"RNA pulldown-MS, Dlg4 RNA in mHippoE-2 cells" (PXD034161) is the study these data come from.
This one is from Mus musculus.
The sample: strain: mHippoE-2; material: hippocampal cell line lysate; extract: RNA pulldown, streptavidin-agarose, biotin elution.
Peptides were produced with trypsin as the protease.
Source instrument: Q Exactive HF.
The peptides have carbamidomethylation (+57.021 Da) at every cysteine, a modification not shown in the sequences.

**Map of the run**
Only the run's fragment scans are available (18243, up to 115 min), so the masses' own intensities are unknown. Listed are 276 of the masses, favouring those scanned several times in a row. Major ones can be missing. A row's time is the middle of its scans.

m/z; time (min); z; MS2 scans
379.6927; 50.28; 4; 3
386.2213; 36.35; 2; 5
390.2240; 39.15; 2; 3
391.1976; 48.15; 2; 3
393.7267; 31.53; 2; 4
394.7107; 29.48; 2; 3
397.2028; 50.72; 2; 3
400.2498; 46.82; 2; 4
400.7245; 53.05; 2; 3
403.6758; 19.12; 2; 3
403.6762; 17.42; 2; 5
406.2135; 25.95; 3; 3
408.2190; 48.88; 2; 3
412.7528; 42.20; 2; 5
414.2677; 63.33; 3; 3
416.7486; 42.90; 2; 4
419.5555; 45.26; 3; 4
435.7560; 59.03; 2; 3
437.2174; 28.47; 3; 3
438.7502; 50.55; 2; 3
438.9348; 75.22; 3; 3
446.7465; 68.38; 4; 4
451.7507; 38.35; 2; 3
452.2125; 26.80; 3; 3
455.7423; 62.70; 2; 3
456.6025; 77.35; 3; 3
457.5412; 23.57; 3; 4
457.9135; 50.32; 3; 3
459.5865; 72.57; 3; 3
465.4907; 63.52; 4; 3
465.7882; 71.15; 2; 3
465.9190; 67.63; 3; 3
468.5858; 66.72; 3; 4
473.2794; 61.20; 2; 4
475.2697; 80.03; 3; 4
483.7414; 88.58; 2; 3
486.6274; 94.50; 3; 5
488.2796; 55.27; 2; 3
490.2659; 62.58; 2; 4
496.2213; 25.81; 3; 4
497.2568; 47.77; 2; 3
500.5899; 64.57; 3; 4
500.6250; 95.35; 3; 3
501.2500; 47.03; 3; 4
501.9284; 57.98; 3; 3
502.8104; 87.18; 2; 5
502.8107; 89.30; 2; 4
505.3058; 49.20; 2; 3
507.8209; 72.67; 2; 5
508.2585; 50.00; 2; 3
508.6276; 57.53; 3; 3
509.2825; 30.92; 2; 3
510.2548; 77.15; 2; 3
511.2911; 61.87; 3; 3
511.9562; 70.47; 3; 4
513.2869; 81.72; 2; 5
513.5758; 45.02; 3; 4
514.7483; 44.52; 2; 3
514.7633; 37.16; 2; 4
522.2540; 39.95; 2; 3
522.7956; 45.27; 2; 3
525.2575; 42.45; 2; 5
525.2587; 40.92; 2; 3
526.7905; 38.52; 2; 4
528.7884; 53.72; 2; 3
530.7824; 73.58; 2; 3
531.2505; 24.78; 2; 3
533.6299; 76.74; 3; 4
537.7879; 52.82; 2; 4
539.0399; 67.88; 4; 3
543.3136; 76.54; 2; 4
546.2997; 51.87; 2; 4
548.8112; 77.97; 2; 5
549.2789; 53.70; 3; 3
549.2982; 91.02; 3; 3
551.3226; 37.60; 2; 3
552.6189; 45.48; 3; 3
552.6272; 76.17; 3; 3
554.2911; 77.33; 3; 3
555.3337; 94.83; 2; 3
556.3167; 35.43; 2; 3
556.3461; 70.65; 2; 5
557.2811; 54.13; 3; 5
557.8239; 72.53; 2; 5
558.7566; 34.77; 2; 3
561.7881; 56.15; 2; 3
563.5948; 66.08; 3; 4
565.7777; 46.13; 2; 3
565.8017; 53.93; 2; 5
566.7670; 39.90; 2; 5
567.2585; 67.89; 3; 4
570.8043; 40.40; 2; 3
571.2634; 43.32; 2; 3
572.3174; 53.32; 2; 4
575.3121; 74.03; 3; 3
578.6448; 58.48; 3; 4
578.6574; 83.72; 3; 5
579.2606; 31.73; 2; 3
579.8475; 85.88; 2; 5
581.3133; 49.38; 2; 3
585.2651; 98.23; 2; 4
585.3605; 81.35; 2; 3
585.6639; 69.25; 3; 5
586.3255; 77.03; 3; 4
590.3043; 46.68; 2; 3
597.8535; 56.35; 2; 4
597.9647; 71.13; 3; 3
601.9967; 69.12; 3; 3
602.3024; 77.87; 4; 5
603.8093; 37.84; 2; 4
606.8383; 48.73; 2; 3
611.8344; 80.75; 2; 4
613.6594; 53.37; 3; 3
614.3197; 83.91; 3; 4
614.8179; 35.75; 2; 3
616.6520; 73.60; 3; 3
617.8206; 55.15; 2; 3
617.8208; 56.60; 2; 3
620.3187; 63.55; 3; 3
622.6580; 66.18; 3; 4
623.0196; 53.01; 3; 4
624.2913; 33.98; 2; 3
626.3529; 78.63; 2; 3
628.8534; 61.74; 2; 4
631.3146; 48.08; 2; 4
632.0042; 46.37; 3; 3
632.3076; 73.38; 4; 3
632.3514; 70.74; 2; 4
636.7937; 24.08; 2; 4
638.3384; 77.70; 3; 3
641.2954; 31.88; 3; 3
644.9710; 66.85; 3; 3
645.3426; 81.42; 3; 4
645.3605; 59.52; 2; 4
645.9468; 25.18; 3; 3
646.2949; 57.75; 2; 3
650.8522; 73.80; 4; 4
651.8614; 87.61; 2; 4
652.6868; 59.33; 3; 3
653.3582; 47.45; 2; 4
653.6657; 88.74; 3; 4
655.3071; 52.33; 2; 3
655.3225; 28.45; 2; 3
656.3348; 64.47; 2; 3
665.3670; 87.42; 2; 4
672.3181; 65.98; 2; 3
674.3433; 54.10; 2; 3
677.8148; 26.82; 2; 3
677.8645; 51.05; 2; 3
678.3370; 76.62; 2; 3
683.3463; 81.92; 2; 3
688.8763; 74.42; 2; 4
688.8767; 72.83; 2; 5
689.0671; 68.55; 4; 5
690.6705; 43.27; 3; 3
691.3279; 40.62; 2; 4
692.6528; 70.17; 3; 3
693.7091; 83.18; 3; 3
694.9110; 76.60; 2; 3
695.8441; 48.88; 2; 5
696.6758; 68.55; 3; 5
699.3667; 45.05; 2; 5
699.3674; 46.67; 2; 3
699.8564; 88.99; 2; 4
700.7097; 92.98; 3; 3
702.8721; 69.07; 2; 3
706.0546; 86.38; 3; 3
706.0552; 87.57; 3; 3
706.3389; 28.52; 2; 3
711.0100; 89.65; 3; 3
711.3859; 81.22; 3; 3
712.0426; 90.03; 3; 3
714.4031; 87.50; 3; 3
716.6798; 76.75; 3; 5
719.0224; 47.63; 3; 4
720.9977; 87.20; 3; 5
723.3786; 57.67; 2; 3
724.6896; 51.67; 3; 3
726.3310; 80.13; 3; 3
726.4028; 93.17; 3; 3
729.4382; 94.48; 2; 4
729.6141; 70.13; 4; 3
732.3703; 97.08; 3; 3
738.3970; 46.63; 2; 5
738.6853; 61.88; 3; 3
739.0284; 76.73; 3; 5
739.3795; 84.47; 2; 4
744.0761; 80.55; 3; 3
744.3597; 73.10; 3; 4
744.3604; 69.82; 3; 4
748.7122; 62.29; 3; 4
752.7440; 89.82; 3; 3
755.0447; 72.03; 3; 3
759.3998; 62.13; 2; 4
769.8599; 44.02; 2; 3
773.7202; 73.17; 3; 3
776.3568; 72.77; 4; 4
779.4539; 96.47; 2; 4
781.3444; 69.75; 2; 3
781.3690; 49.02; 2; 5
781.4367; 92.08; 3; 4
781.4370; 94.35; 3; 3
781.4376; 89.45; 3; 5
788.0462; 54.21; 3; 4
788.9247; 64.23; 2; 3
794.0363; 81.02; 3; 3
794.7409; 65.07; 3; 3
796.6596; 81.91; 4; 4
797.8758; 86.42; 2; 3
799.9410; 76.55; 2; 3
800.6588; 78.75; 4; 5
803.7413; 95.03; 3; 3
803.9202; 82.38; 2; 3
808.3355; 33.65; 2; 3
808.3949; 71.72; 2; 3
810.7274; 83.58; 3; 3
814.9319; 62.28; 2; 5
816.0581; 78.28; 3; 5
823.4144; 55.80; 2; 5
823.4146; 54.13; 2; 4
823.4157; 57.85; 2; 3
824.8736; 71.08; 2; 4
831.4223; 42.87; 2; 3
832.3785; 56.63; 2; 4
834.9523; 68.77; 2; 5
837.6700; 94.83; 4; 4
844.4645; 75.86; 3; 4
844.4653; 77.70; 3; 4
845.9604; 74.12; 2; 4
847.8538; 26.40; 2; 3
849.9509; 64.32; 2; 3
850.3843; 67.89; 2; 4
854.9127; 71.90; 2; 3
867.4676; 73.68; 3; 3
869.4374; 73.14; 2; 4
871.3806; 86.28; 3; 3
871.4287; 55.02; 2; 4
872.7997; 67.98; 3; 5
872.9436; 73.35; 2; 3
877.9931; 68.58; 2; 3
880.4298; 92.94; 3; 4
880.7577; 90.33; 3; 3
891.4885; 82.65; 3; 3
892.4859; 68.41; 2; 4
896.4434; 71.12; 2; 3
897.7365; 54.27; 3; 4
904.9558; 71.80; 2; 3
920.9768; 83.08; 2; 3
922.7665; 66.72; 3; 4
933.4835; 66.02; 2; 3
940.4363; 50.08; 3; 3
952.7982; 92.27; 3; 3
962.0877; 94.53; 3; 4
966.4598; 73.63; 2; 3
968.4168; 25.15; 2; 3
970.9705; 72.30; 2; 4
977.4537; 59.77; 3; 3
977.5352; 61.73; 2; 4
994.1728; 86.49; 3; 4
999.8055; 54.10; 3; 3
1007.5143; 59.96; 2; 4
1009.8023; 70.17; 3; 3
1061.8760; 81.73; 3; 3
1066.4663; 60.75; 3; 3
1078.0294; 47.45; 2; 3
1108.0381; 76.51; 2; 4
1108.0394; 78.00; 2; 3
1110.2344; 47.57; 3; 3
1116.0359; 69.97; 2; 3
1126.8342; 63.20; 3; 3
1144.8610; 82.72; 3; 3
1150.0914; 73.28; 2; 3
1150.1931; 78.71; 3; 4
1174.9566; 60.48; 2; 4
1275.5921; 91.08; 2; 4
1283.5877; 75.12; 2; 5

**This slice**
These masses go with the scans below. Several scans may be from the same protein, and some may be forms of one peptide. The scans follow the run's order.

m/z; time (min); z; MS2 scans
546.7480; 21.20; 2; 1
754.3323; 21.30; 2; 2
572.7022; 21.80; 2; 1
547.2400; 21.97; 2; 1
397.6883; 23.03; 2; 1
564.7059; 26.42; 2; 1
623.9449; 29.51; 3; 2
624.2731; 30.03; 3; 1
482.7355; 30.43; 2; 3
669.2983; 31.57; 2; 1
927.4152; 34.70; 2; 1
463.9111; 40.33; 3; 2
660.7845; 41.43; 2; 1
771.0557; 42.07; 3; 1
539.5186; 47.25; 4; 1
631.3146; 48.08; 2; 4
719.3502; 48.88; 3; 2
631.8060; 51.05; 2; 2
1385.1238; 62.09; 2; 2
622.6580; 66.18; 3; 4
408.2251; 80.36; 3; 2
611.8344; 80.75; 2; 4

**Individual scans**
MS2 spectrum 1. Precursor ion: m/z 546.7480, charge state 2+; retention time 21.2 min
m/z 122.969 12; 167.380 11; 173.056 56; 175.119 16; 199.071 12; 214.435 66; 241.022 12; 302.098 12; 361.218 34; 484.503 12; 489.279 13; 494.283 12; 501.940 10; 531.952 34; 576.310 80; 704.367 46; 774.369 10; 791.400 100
Best match: GDESQSQSVR [almost certain]
From: Target of EGR1 protein 1 (Toe1, Q9D2E2)
Assignments:
175.119: y1 +R
361.218: y3 +SV
489.279: y4 +Q
576.310: y5 +S
704.367: y6 +Q
791.400: y7 +S
173.056: b2 +GD
302.098: b3 +E
774.369: y7-17

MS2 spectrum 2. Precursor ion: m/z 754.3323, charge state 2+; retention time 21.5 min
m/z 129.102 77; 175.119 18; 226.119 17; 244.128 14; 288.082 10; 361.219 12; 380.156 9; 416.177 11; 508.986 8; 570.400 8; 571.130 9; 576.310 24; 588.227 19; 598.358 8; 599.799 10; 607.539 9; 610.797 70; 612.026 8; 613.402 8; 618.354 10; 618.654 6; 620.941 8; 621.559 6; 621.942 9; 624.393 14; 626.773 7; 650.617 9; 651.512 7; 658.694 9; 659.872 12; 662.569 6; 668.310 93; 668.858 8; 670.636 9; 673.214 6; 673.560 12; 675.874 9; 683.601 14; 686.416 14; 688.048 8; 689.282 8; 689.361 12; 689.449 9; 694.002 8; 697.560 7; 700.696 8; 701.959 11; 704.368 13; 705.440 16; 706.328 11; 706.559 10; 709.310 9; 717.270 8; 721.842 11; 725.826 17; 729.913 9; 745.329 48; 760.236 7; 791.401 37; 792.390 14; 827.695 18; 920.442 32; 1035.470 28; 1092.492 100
Compared with scan 1, the neutral mass is about 415.17 Da heavier. The peaks in common include that scan's y1, y3, y5, y6 and y7. Shifted by that mass: scan 1's b2 to 588.227 (b6 here), b3 to 717.270 (b7 here).
Best match: GN(+0.98)DKGDESQSQSVR [almost certain]
From: Target of EGR1 protein 1 (Toe1, Q9D2E2)
Assignments:
175.119: y1 +R
361.219: y3 +SV
576.310: y5 +SQ
704.368: y6 +Q
791.401: y7 +S
920.442: y8 +E
1035.470: y9 +D
1092.492: y10 +G
610.797: y11^2 +K
668.310: y12^2 +D
725.826: y13^2 +N(+0.98)
288.082: b3 +GN(+0.98)D
416.177: b4 +K
588.227: b6 +GD
717.270: b7 +E
745.329: prec-18^2
244.128: int(DK)

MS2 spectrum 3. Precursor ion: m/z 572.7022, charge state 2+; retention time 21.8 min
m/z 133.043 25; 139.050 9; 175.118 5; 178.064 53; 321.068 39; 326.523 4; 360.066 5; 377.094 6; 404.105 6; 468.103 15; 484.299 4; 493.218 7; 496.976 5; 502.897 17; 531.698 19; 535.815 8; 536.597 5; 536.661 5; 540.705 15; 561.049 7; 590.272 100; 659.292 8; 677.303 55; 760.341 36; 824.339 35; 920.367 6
Best match: CCM(+15.99)SPGTCR [almost certain]
From: Target of EGR1 protein 1 (Toe1, Q9D2E2)
Assignments:
175.118: y1 +R
493.218: y4 +GTC
590.272: y5 +P
677.303: y6 +S
824.339: y7 +M(+15.99)
321.068: b2 +CC
468.103: b3 +M(+15.99)
659.292: y6-18
760.341: y7-64
920.367: y8-64
404.105: b3-64
133.043: a1
540.705: prec-64^2

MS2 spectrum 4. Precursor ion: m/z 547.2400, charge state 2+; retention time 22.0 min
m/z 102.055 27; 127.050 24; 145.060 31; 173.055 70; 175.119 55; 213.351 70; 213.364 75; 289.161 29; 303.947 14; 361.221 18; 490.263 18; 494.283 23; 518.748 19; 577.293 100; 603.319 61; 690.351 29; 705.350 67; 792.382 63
Compared with scan 1, this peptide measures about 0.98 Da heavier. Shared peaks include scan 1's b2, y1 and y3. Shifted by that mass: that scan's y4 to 490.263, y5 to 577.293, y6 to 705.350, y7 to 792.382.
Best match: GDESQSQ(+0.98)SVR [almost certain]
From: Target of EGR1 protein 1 (Toe1, Q9D2E2)
Assignments:
175.119: y1 +R
361.221: y3 +SV
490.263: y4 +Q(+0.98)
577.293: y5 +S
705.350: y6 +Q
792.382: y7 +S
173.055: b2 +GD
145.060: a2
102.055: immonium E

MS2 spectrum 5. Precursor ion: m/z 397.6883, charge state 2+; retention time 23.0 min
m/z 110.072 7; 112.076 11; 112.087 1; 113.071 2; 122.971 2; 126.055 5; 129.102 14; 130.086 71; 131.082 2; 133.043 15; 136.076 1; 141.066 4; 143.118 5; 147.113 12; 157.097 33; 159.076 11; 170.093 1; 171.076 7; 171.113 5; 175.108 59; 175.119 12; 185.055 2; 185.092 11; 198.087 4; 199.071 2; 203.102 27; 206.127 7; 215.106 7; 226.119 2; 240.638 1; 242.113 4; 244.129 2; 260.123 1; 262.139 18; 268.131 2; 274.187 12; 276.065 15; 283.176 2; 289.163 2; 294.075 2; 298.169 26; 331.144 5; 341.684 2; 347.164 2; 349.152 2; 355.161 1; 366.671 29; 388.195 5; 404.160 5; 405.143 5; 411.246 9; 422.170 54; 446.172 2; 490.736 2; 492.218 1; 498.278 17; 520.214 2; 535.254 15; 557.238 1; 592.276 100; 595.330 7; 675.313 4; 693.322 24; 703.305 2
Best match: TTGICDK [almost certain]
From: Target of EGR1 protein 1 (Toe1, Q9D2E2)
Assignments:
147.113: y1 +K
262.139: y2 +D
422.170: y3 +C
535.254: y4 +I
268.131: y4^2
592.276: y5 +G
693.322: y6 +T
347.164: y6^2
203.102: b2 +TT
260.123: b3 +G
129.102: y1-18
130.086: y1-17
244.129: y2-18
404.160: y3-18
405.143: y3-17
675.313: y6-18
185.092: b2-18
242.113: b3-18
175.108: a2
131.082: int(TG-28)
141.066: int(TG-18)
143.118: int(GI-28)
159.076: int(TG)
171.113: int(GI)
276.065: int(CD)
331.144: int(GIC)
446.172: int(GICD)
133.043: immonium C(cam)

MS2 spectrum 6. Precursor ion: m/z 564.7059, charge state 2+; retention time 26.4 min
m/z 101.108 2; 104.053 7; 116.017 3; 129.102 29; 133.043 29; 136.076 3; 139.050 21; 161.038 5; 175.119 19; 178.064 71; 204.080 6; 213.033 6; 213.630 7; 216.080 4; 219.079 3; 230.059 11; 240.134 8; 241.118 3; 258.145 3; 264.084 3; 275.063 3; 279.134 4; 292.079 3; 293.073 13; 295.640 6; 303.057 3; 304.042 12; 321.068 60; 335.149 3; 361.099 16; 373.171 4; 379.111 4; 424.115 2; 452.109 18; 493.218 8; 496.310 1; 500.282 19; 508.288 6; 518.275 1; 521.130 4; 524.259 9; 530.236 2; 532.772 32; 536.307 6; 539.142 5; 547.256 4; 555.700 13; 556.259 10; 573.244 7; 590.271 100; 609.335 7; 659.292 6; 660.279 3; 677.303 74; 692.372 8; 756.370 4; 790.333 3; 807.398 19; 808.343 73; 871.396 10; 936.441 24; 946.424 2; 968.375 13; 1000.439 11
Against scan 3, the neutral mass is about 15.99 Da lighter. Recurring here: scan 3's b2, y1, y4, y5 and y6. Shifted by that mass: that scan's b3 to 452.109, y7 to 808.343.
Best match: CCMSPGTCR [almost certain]
From: Target of EGR1 protein 1 (Toe1, Q9D2E2)
Assignments:
175.119: y1 +R
335.149: y2 +C
493.218: y4 +GT
590.271: y5 +P
295.640: y5^2
677.303: y6 +S
808.343: y7 +M
968.375: y8 +C
321.068: b2 +CC
452.109: b3 +M
539.142: b4 +S
573.244: y5-17
659.292: y6-18
660.279: y6-17
790.333: y7-18
303.057: b2-18
521.130: b4-18
133.043: a1
293.073: a2
424.115: a3
555.700: prec-18^2
219.079: int(MS)
264.084: int(CM-28)
292.079: int(CM)
361.099: int(CMS-18)
379.111: int(CMS)
104.053: immonium M
Apparently also in the isolation window: KEDM(+15.99)TYAVR/2 at m/z 564.77, with b2 258.145, b3 373.171, y4 508.288, y5 609.335, y6 756.370, y7 871.396, y8 1000.439

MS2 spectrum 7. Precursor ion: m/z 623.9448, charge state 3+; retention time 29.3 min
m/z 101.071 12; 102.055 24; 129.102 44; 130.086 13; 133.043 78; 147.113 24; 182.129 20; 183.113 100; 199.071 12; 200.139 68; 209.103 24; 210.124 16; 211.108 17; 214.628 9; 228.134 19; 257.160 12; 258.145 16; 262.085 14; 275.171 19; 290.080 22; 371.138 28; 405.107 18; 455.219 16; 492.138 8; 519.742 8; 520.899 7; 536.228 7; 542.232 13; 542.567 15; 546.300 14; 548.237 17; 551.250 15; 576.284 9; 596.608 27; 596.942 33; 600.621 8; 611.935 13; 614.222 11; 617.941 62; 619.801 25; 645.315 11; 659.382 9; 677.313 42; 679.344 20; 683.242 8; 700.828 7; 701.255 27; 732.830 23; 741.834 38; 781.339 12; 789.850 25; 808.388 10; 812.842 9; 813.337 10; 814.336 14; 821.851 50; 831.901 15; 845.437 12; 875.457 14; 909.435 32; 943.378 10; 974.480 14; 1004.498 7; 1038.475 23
Best match: QVCEDSLETEKM(+15.99)EQK [almost certain]
From: Target of EGR1 protein 1 (Toe1, Q9D2E2)
Assignments:
147.113: y1 +K
275.171: y2 +Q
551.250: y4 +M(+15.99)E
679.344: y5 +K
808.388: y6 +E
909.435: y7 +T
455.219: y7^2
1038.475: y8 +E
519.742: y8^2
576.284: y9^2 +L
619.801: y10^2 +S
677.313: y11^2 +D
741.834: y12^2 +E
821.851: y13^2 +C
548.237: y13^3
228.134: b2 +QV
129.102: y1-18
130.086: y1-17
257.160: y2-18
258.145: y2-17
845.437: y7-64
974.480: y8-64
645.315: y11-64^2
732.830: y12-18^2
789.850: y13-64^2
812.842: y13-18^2
813.337: y13-17^2
210.124: b2-18
211.108: b2-17
371.138: b3-17
614.222: b5-18
701.255: b6-18
814.336: b7-18
943.378: b8-18
101.071: a1
200.139: a2
617.941: prec-18^3
262.085: int(CE-28)
290.080: int(CE)
405.107: int(CED)
492.138: int(CEDS)
102.055: immonium E
133.043: immonium C(cam)

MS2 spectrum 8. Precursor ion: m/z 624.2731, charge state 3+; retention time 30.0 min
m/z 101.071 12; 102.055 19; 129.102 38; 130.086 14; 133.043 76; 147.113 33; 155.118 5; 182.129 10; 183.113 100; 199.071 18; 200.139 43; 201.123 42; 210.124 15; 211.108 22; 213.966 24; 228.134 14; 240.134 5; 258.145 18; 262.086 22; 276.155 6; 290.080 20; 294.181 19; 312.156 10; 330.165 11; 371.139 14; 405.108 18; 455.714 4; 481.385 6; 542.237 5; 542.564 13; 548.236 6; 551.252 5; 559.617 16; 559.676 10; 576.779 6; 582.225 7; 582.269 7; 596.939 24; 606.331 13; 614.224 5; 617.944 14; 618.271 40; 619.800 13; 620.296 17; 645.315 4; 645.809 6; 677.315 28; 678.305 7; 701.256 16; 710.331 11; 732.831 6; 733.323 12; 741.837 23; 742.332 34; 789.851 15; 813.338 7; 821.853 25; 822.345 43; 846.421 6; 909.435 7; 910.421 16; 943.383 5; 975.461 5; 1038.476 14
Compared with scan 7, the neutral mass is about 0.98 Da heavier. Recurring here: scan 7's b2 and y1. Shifted by that mass, divided by the ion's charge: that scan's y2 to 276.155, y7 to 910.421, y7^2 to 455.714, y9^2 to 576.779, y10^2 to 620.296.
Best match: QVCEDSLETEKM(+15.99)EQ(+0.98)K [highly likely]; or QVCEDSLETEKM(+15.99)EQK selected as M+1 [less likely]
The extra dalton could be deamidation or an isotope peak.
From: Target of EGR1 protein 1 (Toe1, Q9D2E2)
Assignments for the leading candidate:
147.113: y1 +K
276.155: y2 +Q(+0.98)
910.421: y7
455.714: y7^2
576.779: y9^2 +LE
620.296: y10^2 +S
742.332: y12^2 +ED
822.345: y13^2 +C
228.134: b2 +QV
129.102: y1-18
130.086: y1-17
258.145: y2-18
846.421: y7-64
975.461: y8-64
710.331: y12-64^2
733.323: y12-18^2
813.338: y13-18^2
210.124: b2-18
211.108: b2-17
371.139: b3-17
614.224: b5-18
701.256: b6-18
943.383: b8-18
101.071: a1
200.139: a2
618.271: prec-18^3
312.156: int(SLE-18)
330.165: int(SLE)
405.108: int(CED)
102.055: immonium E
133.043: immonium C(cam)

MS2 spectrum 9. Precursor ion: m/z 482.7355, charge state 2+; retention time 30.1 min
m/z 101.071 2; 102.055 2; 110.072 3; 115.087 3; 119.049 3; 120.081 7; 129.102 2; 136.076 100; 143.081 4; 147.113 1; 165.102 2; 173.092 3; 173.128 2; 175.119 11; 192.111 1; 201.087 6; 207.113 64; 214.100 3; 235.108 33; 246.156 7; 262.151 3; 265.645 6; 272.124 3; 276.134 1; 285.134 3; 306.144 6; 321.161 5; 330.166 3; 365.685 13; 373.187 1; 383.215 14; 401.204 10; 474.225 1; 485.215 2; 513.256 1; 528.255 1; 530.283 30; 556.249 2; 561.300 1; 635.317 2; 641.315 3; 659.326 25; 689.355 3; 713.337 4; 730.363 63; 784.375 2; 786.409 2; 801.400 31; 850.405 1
Best match: YAAEFHAR [almost certain]
From: Target of EGR1 protein 1 (Toe1, Q9D2E2)
Assignments:
175.119: y1 +R
246.156: y2 +A
383.215: y3 +H
530.283: y4 +F
265.645: y4^2
659.326: y5 +E
330.166: y5^2
730.363: y6 +A
365.685: y6^2
801.400: y7 +A
401.204: y7^2
235.108: b2 +YA
306.144: b3 +A
513.256: y4-17
641.315: y5-18
321.161: y5-18^2
713.337: y6-17
784.375: y7-17
207.113: a2
474.225: prec-17^2
115.087: int(AA-28)
143.081: int(AA)
173.092: int(AE-28)
201.087: int(AE)
272.124: int(AAE)
285.134: int(FH)
485.215: int(AEFH)
102.055: immonium E
110.072: immonium H
120.081: immonium F
136.076: immonium Y

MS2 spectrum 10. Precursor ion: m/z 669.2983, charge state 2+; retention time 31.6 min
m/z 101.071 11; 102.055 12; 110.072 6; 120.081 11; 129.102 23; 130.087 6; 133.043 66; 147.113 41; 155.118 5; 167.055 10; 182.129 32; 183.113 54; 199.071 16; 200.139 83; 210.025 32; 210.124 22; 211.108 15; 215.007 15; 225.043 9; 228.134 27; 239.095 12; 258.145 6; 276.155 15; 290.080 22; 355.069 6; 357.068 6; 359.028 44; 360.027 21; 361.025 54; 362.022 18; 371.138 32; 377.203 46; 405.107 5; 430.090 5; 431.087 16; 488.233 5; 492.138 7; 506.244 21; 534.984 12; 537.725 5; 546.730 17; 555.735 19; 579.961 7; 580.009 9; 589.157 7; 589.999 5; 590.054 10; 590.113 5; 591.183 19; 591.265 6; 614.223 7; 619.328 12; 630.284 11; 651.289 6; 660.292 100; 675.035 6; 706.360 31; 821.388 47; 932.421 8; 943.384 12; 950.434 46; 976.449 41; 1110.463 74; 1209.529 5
Compared with scan 7, the neutral mass is about 532.23 Da lighter. The peaks in common include that scan's b2 and y1. Moved by the same mass, divided by the ion's charge: that scan's y6 to 276.155 (y2 here), y7 to 377.203 (y3 here), y8 to 506.244 (y4 here), y13^2 to 555.735 (y9^2 here).
Best match: QVCEDSLETEK [almost certain]
From: Target of EGR1 protein 1 (Toe1, Q9D2E2)
Assignments:
147.113: y1 +K
276.155: y2 +E
377.203: y3 +T
506.244: y4 +E
619.328: y5 +L
706.360: y6 +S
821.388: y7 +D
950.434: y8 +E
1110.463: y9 +C
555.735: y9^2
1209.529: y10 +V
228.134: b2 +QV
129.102: y1-18
130.087: y1-17
258.145: y2-18
488.233: y4-18
932.421: y8-18
546.730: y9-18^2
210.124: b2-18
211.108: b2-17
371.138: b3-17
614.223: b5-18
943.384: b8-18
101.071: a1
200.139: a2
660.292: prec-18^2
290.080: int(CE)
405.107: int(CED)
492.138: int(CEDS)
102.055: immonium E
133.043: immonium C(cam)

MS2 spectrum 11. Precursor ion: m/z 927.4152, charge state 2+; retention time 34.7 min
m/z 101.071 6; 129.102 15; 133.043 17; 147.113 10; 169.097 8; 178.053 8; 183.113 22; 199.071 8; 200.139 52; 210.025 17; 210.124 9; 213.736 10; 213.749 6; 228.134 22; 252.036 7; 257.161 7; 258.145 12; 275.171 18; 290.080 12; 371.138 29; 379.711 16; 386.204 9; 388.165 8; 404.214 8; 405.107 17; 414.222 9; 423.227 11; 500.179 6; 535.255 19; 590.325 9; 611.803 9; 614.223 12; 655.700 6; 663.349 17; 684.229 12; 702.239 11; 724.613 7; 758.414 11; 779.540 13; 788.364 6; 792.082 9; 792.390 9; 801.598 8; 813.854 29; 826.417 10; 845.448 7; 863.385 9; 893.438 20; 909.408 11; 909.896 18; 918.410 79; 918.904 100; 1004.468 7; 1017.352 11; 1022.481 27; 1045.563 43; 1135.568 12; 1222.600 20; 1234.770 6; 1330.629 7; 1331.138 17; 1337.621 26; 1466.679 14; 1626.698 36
Relative to scan 7, this peptide measures about 16.00 Da lighter. The peaks in common include that scan's b2, y1 and y2. Moved by the same mass: scan 7's y4 to 535.255, y5 to 663.349, y6 to 792.390, y7 to 893.438, y8 to 1022.481.
Best match: QVCEDSLETEKMEQK [almost certain]
From: Target of EGR1 protein 1 (Toe1, Q9D2E2)
Assignments:
147.113: y1 +K
275.171: y2 +Q
404.214: y3 +E
535.255: y4 +M
663.349: y5 +K
792.390: y6 +E
893.438: y7 +T
1022.481: y8 +E
1135.568: y9 +L
1222.600: y10 +S
611.803: y10^2
1337.621: y11 +D
1466.679: y12 +E
1626.698: y13 +C
813.854: y13^2
863.385: y14^2 +V
228.134: b2 +QV
388.165: b3 +C
129.102: y1-18
257.161: y2-18
258.145: y2-17
386.204: y3-18
1004.468: y8-18
210.124: b2-18
371.138: b3-17
500.179: b4-17
614.223: b5-18
702.239: b6-17
101.071: a1
200.139: a2
918.410: prec-18^2
918.904: prec-17^2
290.080: int(CE)
405.107: int(CED)
133.043: immonium C(cam)

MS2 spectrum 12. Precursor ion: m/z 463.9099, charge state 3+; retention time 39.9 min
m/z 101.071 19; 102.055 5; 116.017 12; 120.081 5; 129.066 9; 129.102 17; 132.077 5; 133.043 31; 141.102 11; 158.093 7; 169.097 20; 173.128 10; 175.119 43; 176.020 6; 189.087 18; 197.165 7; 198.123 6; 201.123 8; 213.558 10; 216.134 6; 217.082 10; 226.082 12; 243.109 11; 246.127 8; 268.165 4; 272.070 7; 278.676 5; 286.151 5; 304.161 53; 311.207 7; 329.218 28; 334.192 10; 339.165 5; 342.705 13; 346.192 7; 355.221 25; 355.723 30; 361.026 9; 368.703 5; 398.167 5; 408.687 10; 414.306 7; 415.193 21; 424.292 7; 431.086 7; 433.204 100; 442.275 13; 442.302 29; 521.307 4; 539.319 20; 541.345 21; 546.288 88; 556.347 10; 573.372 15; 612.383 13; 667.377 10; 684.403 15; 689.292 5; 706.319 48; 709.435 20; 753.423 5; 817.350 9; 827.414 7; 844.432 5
Best match: KSLLNQCIEER [almost certain]
From: Target of EGR1 protein 1 (Toe1, Q9D2E2)
Assignments:
175.119: y1 +R
304.161: y2 +E
433.204: y3 +E
546.288: y4 +I
706.319: y5 +C
216.134: b2 +KS
329.218: b3 +L
442.302: b4 +L
556.347: b5 +N
278.676: b5^2
684.403: b6 +Q
342.705: b6^2
844.432: b7 +C
158.093: y1-17
286.151: y2-18
415.193: y3-18
689.292: y5-17
817.350: y6-17
408.687: y6-18^2
198.123: b2-18
311.207: b3-18
424.292: b4-18
539.319: b5-17
667.377: b6-17
334.192: b6-17^2
827.414: b7-17
414.306: a4
173.128: int(SL-28)
201.123: int(SL)
243.109: int(NQ)
101.071: immonium Q
102.055: immonium E
133.043: immonium C(cam)
Apparently also in the isolation window: SEPAVGPLR/2 at m/z 463.26, with b2 217.082, y4 442.275, y5 541.345, y6 612.383, y7 709.435

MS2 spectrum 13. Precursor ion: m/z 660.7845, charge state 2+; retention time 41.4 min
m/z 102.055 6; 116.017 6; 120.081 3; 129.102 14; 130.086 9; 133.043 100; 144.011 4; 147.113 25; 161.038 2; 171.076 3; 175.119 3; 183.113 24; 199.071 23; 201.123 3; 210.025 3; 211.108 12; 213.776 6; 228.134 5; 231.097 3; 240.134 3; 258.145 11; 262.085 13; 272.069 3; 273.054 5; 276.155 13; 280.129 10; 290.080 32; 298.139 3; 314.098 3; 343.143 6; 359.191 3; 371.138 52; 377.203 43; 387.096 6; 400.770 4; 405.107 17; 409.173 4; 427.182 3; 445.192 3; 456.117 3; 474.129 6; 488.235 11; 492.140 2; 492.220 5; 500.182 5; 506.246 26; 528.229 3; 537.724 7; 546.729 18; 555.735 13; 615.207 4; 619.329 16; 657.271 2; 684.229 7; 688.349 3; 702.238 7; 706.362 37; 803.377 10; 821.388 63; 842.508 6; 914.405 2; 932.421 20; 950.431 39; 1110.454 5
Relative to scan 10, the neutral mass is about 17.03 Da lighter. The peaks in common include that scan's y3, y4, y5, y6, y7, y8, y9 and y9^2. Shifted by that mass: that scan's b2 to 211.108.
Best match: (-17.03)-QVCEDSLETEK [almost certain]
From: Target of EGR1 protein 1 (Toe1, Q9D2E2)
Assignments:
147.113: y1 +K
276.155: y2 +E
377.203: y3 +T
506.246: y4 +E
619.329: y5 +L
706.362: y6 +S
821.388: y7 +D
950.431: y8 +E
1110.454: y9 +C
555.735: y9^2
211.108: b2 +(-17.03)-QV
371.138: b3 +C
500.182: b4 +E
615.207: b5 +D
702.238: b6 +S
129.102: y1-18
130.086: y1-17
258.145: y2-18
359.191: y3-18
488.235: y4-18
688.349: y6-18
803.377: y7-18
932.421: y8-18
546.729: y9-18^2
684.229: b6-18
183.113: a2
343.143: a3
201.123: int(SL)
231.097: int(ET)
262.085: int(CE-28)
272.069: int(CE-18)
290.080: int(CE)
387.096: int(CED-18)
405.107: int(CED)
445.192: int(EDSL)
492.140: int(CEDS)
102.055: immonium E
133.043: immonium C(cam)

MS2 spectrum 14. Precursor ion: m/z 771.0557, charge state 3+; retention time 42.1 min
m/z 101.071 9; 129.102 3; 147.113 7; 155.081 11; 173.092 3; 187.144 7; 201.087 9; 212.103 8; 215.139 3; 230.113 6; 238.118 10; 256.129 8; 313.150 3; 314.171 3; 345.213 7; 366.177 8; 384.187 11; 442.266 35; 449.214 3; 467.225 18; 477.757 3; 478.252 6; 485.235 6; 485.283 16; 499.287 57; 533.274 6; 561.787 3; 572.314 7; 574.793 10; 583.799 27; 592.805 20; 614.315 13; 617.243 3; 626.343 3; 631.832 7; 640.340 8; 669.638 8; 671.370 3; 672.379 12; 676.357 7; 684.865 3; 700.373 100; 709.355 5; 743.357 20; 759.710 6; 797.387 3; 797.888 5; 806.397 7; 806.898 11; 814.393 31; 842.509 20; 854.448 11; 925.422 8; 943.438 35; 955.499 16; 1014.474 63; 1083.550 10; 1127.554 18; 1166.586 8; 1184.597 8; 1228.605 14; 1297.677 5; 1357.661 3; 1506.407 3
Best match: RSLQSQPGTQTLAEAEDGPPTK [almost certain]
From: Target of EGR1 protein 1 (Toe1, Q9D2E2)
Assignments:
147.113: y1 +K
345.213: y3 +PT
442.266: y4 +P
499.287: y5 +G
614.315: y6 +D
743.357: y7 +E
814.393: y8 +A
943.438: y9 +E
1014.474: y10 +A
1127.554: y11 +L
1228.605: y12 +T
806.397: y16^2
485.283: b4
572.314: b5 +S
700.373: b6 +Q
854.448: b8 +PG
955.499: b9 +T
478.252: b9^2
1083.550: b10 +Q
1184.597: b11 +T
592.805: b11^2
1297.677: b12 +L
684.865: b13^2 +A
129.102: y1-18
925.422: y9-18
797.387: y16-18^2
797.888: y16-17^2
533.274: b10-18^2
1166.586: b11-18
583.799: b11-18^2
640.340: b12-18^2
676.357: b13-17^2
672.379: a6
155.081: int(PG)
173.092: int(AE-28)
187.144: int(TL-28)
201.087: int(AE)
212.103: int(TQ-18)
215.139: int(TL)
230.113: int(TQ)
238.118: int(PGT-18)
256.129: int(PGT)
313.150: int(SQP)
314.171: int(LAE)
384.187: int(QPGT)
485.235: int(PGTQT)
101.071: immonium Q
806.898: y16^2+i

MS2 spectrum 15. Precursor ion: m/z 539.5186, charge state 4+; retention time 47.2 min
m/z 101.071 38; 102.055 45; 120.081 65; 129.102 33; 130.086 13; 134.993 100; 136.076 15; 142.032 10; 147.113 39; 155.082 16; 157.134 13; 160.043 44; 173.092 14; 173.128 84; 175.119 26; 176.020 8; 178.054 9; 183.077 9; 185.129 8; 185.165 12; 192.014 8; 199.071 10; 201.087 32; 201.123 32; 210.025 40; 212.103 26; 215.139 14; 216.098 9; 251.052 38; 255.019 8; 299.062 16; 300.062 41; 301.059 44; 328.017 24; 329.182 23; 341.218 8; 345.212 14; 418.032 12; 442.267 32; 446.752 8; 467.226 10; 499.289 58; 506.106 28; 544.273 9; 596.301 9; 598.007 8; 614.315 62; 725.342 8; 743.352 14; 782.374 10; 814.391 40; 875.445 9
Against scan 14, this peptide measures about 156.10 Da lighter. Shared peaks include scan 14's y1, y3, y4, y5, y6, y7 and y8. Moved by the same mass: that scan's b4 to 329.182 (b3 here), b6 to 544.273 (b5 here).
Best match: SLQSQPGTQTLAEAEDGPPTK [almost certain]
From: Target of EGR1 protein 1 (Toe1, Q9D2E2)
Assignments:
147.113: y1 +K
345.212: y3 +PT
442.267: y4 +P
499.289: y5 +G
614.315: y6 +D
743.352: y7 +E
814.391: y8 +A
201.123: b2 +SL
329.182: b3 +Q
544.273: b5 +SQ
129.102: y1-18
130.086: y1-17
596.301: y6-18
725.342: y7-18
782.374: b8-17
173.128: a2
101.071: immonium Q
102.055: immonium E

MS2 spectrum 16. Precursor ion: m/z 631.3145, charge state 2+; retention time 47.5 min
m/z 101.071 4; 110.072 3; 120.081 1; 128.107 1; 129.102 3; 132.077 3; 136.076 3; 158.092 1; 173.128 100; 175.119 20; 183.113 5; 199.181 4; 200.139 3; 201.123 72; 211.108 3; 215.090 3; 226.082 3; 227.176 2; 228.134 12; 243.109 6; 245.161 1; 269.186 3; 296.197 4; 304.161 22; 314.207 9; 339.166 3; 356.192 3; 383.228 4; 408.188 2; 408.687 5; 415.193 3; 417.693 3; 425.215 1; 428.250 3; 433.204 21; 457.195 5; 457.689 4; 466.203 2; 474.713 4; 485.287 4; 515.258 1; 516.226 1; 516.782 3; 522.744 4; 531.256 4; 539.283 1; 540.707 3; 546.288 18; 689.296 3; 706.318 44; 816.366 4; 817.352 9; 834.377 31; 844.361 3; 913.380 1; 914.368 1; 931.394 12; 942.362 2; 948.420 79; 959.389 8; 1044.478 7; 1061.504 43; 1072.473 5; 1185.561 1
Relative to scan 12, this peptide measures about 128.09 Da lighter. Shared peaks include that scan's y1, y2, y3, y4 and y5. Shifted by that mass: scan 12's b3 to 201.123 (b2 here), b4 to 314.207 (b3 here), b5 to 428.250 (b4 here).
Best match: SLLNQCIEER [almost certain]
From: Target of EGR1 protein 1 (Toe1, Q9D2E2)
Assignments:
175.119: y1 +R
304.161: y2 +E
433.204: y3 +E
546.288: y4 +I
706.318: y5 +C
834.377: y6 +Q
417.693: y6^2
948.420: y7 +N
474.713: y7^2
1061.504: y8 +L
531.256: y8^2
201.123: b2 +SL
314.207: b3 +L
428.250: b4 +N
158.092: y1-17
415.193: y3-18
689.296: y5-17
816.366: y6-18
817.352: y6-17
408.687: y6-18^2
931.394: y7-17
466.203: y7-17^2
1044.478: y8-17
522.744: y8-17^2
183.113: b2-18
296.197: b3-18
539.283: b5-17
173.128: a2
199.181: int(LL-28)
200.139: int(LN-28)
227.176: int(LL)
228.134: int(LN)
243.109: int(NQ)
356.192: int(LNQ)
516.226: int(LNQC)
101.071: immonium Q

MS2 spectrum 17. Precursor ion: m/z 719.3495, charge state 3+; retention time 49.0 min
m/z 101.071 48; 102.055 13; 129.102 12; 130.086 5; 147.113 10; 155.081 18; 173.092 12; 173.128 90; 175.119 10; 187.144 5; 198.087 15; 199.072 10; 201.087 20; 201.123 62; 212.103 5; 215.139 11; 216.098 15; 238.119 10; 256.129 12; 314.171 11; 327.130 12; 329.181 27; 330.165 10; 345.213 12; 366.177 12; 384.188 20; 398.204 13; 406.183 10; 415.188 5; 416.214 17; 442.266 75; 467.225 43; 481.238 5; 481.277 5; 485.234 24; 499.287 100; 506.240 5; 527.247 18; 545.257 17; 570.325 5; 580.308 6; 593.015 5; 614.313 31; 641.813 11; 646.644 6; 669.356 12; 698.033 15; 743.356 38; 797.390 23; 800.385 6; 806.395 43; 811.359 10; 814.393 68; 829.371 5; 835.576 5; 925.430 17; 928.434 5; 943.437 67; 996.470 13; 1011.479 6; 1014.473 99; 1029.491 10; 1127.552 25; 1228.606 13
Relative to scan 15, this peptide measures about 0.98 Da heavier. The peaks in common include scan 15's b3, y1, y3, y4, y5, y6, y7 and y8. Moved by the same mass: that scan's b5 to 545.257.
Best match: SLQSQ(+0.98)PGTQTLAEAEDGPPTK [almost certain]
From: Target of EGR1 protein 1 (Toe1, Q9D2E2)
Assignments:
147.113: y1 +K
345.213: y3 +PT
442.266: y4 +P
499.287: y5 +G
614.313: y6 +D
743.356: y7 +E
814.393: y8 +A
943.437: y9 +E
1014.473: y10 +A
1127.552: y11 +L
1228.606: y12 +T
806.395: y16^2
201.123: b2 +SL
329.181: b3 +Q
416.214: b4 +S
545.257: b5 +Q(+0.98)
800.385: b8 +PGT
928.434: b9 +Q
1029.491: b10 +T
129.102: y1-18
130.086: y1-17
481.277: y5-18
925.430: y9-18
996.470: y10-18
797.390: y16-18^2
398.204: b4-18
527.247: b5-18
1011.479: b10-18
173.128: a2
155.081: int(PG)
173.092: int(AE-28)
187.144: int(TL-28)
198.087: int(QS-18)
201.087: int(AE)
215.139: int(TL)
216.098: int(QS)
238.119: int(PGT-18)
256.129: int(PGT)
314.171: int(LAE)
384.188: int(PGTQ)
485.234: int(PGTQT)
101.071: immonium Q
102.055: immonium E

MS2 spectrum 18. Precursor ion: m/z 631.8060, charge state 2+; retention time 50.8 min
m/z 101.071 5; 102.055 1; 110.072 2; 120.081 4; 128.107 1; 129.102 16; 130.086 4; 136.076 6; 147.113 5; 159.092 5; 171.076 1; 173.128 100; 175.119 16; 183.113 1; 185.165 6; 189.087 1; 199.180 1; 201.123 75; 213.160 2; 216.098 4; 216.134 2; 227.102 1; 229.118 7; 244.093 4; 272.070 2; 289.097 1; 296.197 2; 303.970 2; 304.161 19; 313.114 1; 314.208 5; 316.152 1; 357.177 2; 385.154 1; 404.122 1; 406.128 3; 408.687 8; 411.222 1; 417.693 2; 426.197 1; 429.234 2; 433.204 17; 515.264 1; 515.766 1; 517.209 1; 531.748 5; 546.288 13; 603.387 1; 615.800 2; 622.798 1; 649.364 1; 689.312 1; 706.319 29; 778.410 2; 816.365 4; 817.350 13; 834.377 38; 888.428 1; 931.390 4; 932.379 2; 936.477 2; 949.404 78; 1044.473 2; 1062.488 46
Against scan 16, this peptide measures about 0.98 Da heavier. Shared peaks include scan 16's b3, y1, y2, y3, y4, y5, y6 and y6^2. Moved by the same mass, divided by the ion's charge: scan 16's b4 to 429.234, y7 to 949.404, y8 to 1062.488, y8^2 to 531.748.
Best match: SLLN(+0.98)QCIEER [almost certain]
From: Target of EGR1 protein 1 (Toe1, Q9D2E2)
Assignments:
175.119: y1 +R
304.161: y2 +E
433.204: y3 +E
546.288: y4 +I
706.319: y5 +C
834.377: y6 +Q
417.693: y6^2
949.404: y7 +N(+0.98)
1062.488: y8 +L
531.748: y8^2
201.123: b2 +SL
314.208: b3 +L
429.234: b4 +N(+0.98)
816.365: y6-18
817.350: y6-17
408.687: y6-18^2
931.390: y7-18
932.379: y7-17
1044.473: y8-18
183.113: b2-18
296.197: b3-18
411.222: b4-18
173.128: a2
622.798: prec-18^2
216.098: int(N(+0.98)Q-28)
229.118: int(LN(+0.98))
244.093: int(N(+0.98)Q)
289.097: int(QC)
357.177: int(LN(+0.98)Q)
404.122: int(N(+0.98)QC)
517.209: int(LN(+0.98)QC)
101.071: immonium Q
102.055: immonium E

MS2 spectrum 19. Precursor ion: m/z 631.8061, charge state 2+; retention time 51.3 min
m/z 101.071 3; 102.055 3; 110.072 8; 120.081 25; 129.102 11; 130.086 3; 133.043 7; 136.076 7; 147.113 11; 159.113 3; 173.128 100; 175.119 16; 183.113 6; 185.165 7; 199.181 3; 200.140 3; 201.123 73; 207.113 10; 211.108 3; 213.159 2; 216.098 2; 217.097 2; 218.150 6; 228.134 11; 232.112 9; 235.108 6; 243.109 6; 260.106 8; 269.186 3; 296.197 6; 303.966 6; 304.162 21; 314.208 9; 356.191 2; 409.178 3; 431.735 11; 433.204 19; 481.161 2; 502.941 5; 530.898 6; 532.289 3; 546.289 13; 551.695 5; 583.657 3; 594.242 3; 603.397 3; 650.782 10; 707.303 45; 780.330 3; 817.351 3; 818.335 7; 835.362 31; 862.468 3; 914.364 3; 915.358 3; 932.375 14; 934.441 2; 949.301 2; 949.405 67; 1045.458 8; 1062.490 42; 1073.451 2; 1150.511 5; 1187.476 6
The same precursor as scan 18 and at about the same time. A modification may sit on another residue here, which would move the fragments between the two sites. Shared peaks include scan 18's b2, b3, y1, y2, y3, y4, y7 and y8.
Best match: SLLNQ(+0.98)CIEER [highly likely]
From: Target of EGR1 protein 1 (Toe1, Q9D2E2)
Assignments:
175.119: y1 +R
304.162: y2 +E
433.204: y3 +E
546.289: y4 +I
835.362: y6 +Q(+0.98)C
949.405: y7 +N
1062.490: y8 +L
201.123: b2 +SL
314.208: b3 +L
817.351: y6-18
818.335: y6-17
409.178: y6-18^2
932.375: y7-17
1045.458: y8-17
183.113: b2-18
296.197: b3-18
173.128: a2
200.140: int(LN-28)
228.134: int(LN)
102.055: immonium E
133.043: immonium C(cam)

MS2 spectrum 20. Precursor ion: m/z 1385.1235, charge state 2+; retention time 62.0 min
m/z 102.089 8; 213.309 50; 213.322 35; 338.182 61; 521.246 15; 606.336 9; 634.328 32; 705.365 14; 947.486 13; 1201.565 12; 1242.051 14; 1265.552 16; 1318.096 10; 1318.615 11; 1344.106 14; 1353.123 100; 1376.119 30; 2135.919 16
Best match: AAGSPHLALEFCSYPSSM(+15.99)SGHIDYR [highly likely]
From: Target of EGR1 protein 1 (Toe1, Q9D2E2)
Assignments:
338.182: y2 +YR
1265.552: y11
2135.919: y18
1242.051: y21^2 +PHL
521.246: b6
634.328: b7 +L
705.365: b8 +A
947.486: b10 +LE
606.336: a7
1353.123: prec-64^2
1376.119: prec-18^2

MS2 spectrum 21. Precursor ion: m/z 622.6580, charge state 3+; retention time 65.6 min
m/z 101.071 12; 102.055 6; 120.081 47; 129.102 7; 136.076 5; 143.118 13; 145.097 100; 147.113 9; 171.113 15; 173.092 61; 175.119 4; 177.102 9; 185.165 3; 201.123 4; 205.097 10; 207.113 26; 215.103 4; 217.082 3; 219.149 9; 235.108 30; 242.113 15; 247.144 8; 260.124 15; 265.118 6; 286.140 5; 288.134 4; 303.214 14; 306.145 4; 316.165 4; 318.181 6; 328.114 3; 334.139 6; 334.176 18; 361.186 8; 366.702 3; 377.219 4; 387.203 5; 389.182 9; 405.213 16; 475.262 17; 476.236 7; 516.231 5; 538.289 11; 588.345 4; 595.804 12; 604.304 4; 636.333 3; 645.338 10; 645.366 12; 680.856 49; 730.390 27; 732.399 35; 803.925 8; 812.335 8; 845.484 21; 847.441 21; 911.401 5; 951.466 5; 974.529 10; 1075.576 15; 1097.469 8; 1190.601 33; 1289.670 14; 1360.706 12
Best match: TASFVAVDTELSGLGDRK [almost certain]
From: Target of EGR1 protein 1 (Toe1, Q9D2E2)
Assignments:
147.113: y1 +K
303.214: y2 +R
475.262: y4 +GD
588.345: y5 +L
645.366: y6 +G
732.399: y7 +S
366.702: y7^2
845.484: y8 +L
974.529: y9 +E
1075.576: y10 +T
538.289: y10^2
1190.601: y11 +D
595.804: y11^2
1289.670: y12 +V
645.338: y12^2
1360.706: y13 +A
680.856: y13^2
730.390: y14^2 +V
803.925: y15^2 +F
847.441: y16^2 +S
173.092: b2 +TA
260.124: b3 +S
129.102: y1-18
636.333: y12-18^2
242.113: b3-18
389.182: b4-18
145.097: a2
143.118: int(VA-28)
171.113: int(VA)
201.123: int(LS)
207.113: int(SF-28)
215.103: int(VD)
217.082: int(DT)
219.149: int(FV-28)
235.108: int(SF)
247.144: int(FV)
286.140: int(AVD)
288.134: int(ASF-18)
306.145: int(ASF)
316.165: int(SFV-18)
318.181: int(FVA)
334.176: int(SFV)
405.213: int(ASFV)
102.055: immonium E
120.081: immonium F

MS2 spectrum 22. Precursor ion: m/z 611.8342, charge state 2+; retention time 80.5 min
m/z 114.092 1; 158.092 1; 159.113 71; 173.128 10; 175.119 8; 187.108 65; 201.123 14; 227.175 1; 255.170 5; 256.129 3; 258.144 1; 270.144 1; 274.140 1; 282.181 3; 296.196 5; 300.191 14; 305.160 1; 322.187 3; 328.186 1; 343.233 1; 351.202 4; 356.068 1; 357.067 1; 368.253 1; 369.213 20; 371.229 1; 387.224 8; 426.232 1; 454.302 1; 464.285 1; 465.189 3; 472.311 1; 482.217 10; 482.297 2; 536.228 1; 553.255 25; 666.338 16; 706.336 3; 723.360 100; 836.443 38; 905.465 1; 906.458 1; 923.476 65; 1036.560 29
Best match: SVLSLGLACFR [almost certain]
From: Target of EGR1 protein 1 (Toe1, Q9D2E2)
Assignments:
175.119: y1 +R
322.187: y2 +F
482.217: y3 +C
553.255: y4 +A
666.338: y5 +L
723.360: y6 +G
836.443: y7 +L
923.476: y8 +S
1036.560: y9 +L
187.108: b2 +SV
300.191: b3 +L
387.224: b4 +S
158.092: y1-17
305.160: y2-17
465.189: y3-17
536.228: y4-17
706.336: y6-17
905.465: y8-18
282.181: b3-18
369.213: b4-18
482.297: b5-18
159.113: a2
173.128: int(LS-28)
201.123: int(LS)
258.144: int(SLG)
371.229: int(LSLG)

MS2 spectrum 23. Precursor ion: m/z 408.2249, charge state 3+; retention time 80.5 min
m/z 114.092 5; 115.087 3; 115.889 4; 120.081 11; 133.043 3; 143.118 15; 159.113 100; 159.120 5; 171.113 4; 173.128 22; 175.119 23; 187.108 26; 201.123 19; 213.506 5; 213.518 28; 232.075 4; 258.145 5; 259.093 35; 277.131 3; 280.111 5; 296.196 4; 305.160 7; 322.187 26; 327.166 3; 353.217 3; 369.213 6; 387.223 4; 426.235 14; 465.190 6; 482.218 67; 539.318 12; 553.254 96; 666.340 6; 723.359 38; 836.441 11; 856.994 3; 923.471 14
The same neutral mass as scan 22, at another charge and at about the same time. The peaks in common include that scan's y1, y2, y3, y4, y5, y6, y7 and y8.
Best match: SVLSLGLACFR [almost certain]
From: Target of EGR1 protein 1 (Toe1, Q9D2E2)
Assignments:
175.119: y1 +R
322.187: y2 +F
482.218: y3 +C
553.254: y4 +A
277.131: y4^2
666.340: y5 +L
723.359: y6 +G
836.441: y7 +L
923.471: y8 +S
187.108: b2 +SV
387.223: b4 +LS
305.160: y2-17
465.190: y3-17
369.213: b4-18
539.318: b6-18
159.113: a2
143.118: int(LG-28)
171.113: int(LG)
173.128: int(LS-28)
201.123: int(LS)
232.075: int(AC)
258.145: int(SLG)
120.081: immonium F
133.043: immonium C(cam)

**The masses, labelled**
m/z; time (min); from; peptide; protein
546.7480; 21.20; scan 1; GDESQSQSVR; Toe1
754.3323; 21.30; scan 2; GN(+0.98)DKGDESQSQSVR; Toe1
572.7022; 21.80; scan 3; CCM(+15.99)SPGTCR; Toe1
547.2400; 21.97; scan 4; GDESQSQ(+0.98)SVR; Toe1
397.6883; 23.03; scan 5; TTGICDK; Toe1
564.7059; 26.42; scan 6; CCMSPGTCR; Toe1
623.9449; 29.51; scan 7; QVCEDSLETEKM(+15.99)EQK; Toe1
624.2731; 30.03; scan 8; QVCEDSLETEKM(+15.99)EQ(+0.98)K; Toe1
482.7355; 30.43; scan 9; YAAEFHAR; Toe1
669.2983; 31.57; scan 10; QVCEDSLETEK; Toe1
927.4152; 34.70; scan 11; QVCEDSLETEKMEQK; Toe1
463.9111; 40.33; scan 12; KSLLNQCIEER; Toe1
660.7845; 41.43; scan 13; (-17.03)-QVCEDSLETEK; Toe1
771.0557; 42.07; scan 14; RSLQSQPGTQTLAEAEDGPPTK; Toe1
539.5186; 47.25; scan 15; SLQSQPGTQTLAEAEDGPPTK; Toe1
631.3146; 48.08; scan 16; SLLNQCIEER; Toe1
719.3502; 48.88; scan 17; SLQSQ(+0.98)PGTQTLAEAEDGPPTK; Toe1
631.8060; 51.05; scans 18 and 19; SLLN(+0.98)QCIEER; Toe1
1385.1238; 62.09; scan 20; AAGSPHLALEFCSYPSSM(+15.99)SGHIDYR; Toe1
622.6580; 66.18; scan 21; TASFVAVDTELSGLGDRK; Toe1
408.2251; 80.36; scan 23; SVLSLGLACFR; Toe1
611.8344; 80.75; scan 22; SVLSLGLACFR; Toe1

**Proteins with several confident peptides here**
- Scans 1, 2, 3, 4, 5, 6, 7, 8, 9, 10, 11, 12, 13, 14, 15, 16, 17, 18, 19, 20, 21, 22 and 23: 14 peptides of Target of EGR1 protein 1 (Toe1, Q9D2E2). These scans cover residues 57-84, 96-106, 161-174, 231-238, 260-293, 297-303 and 348-384 of its 511 residues.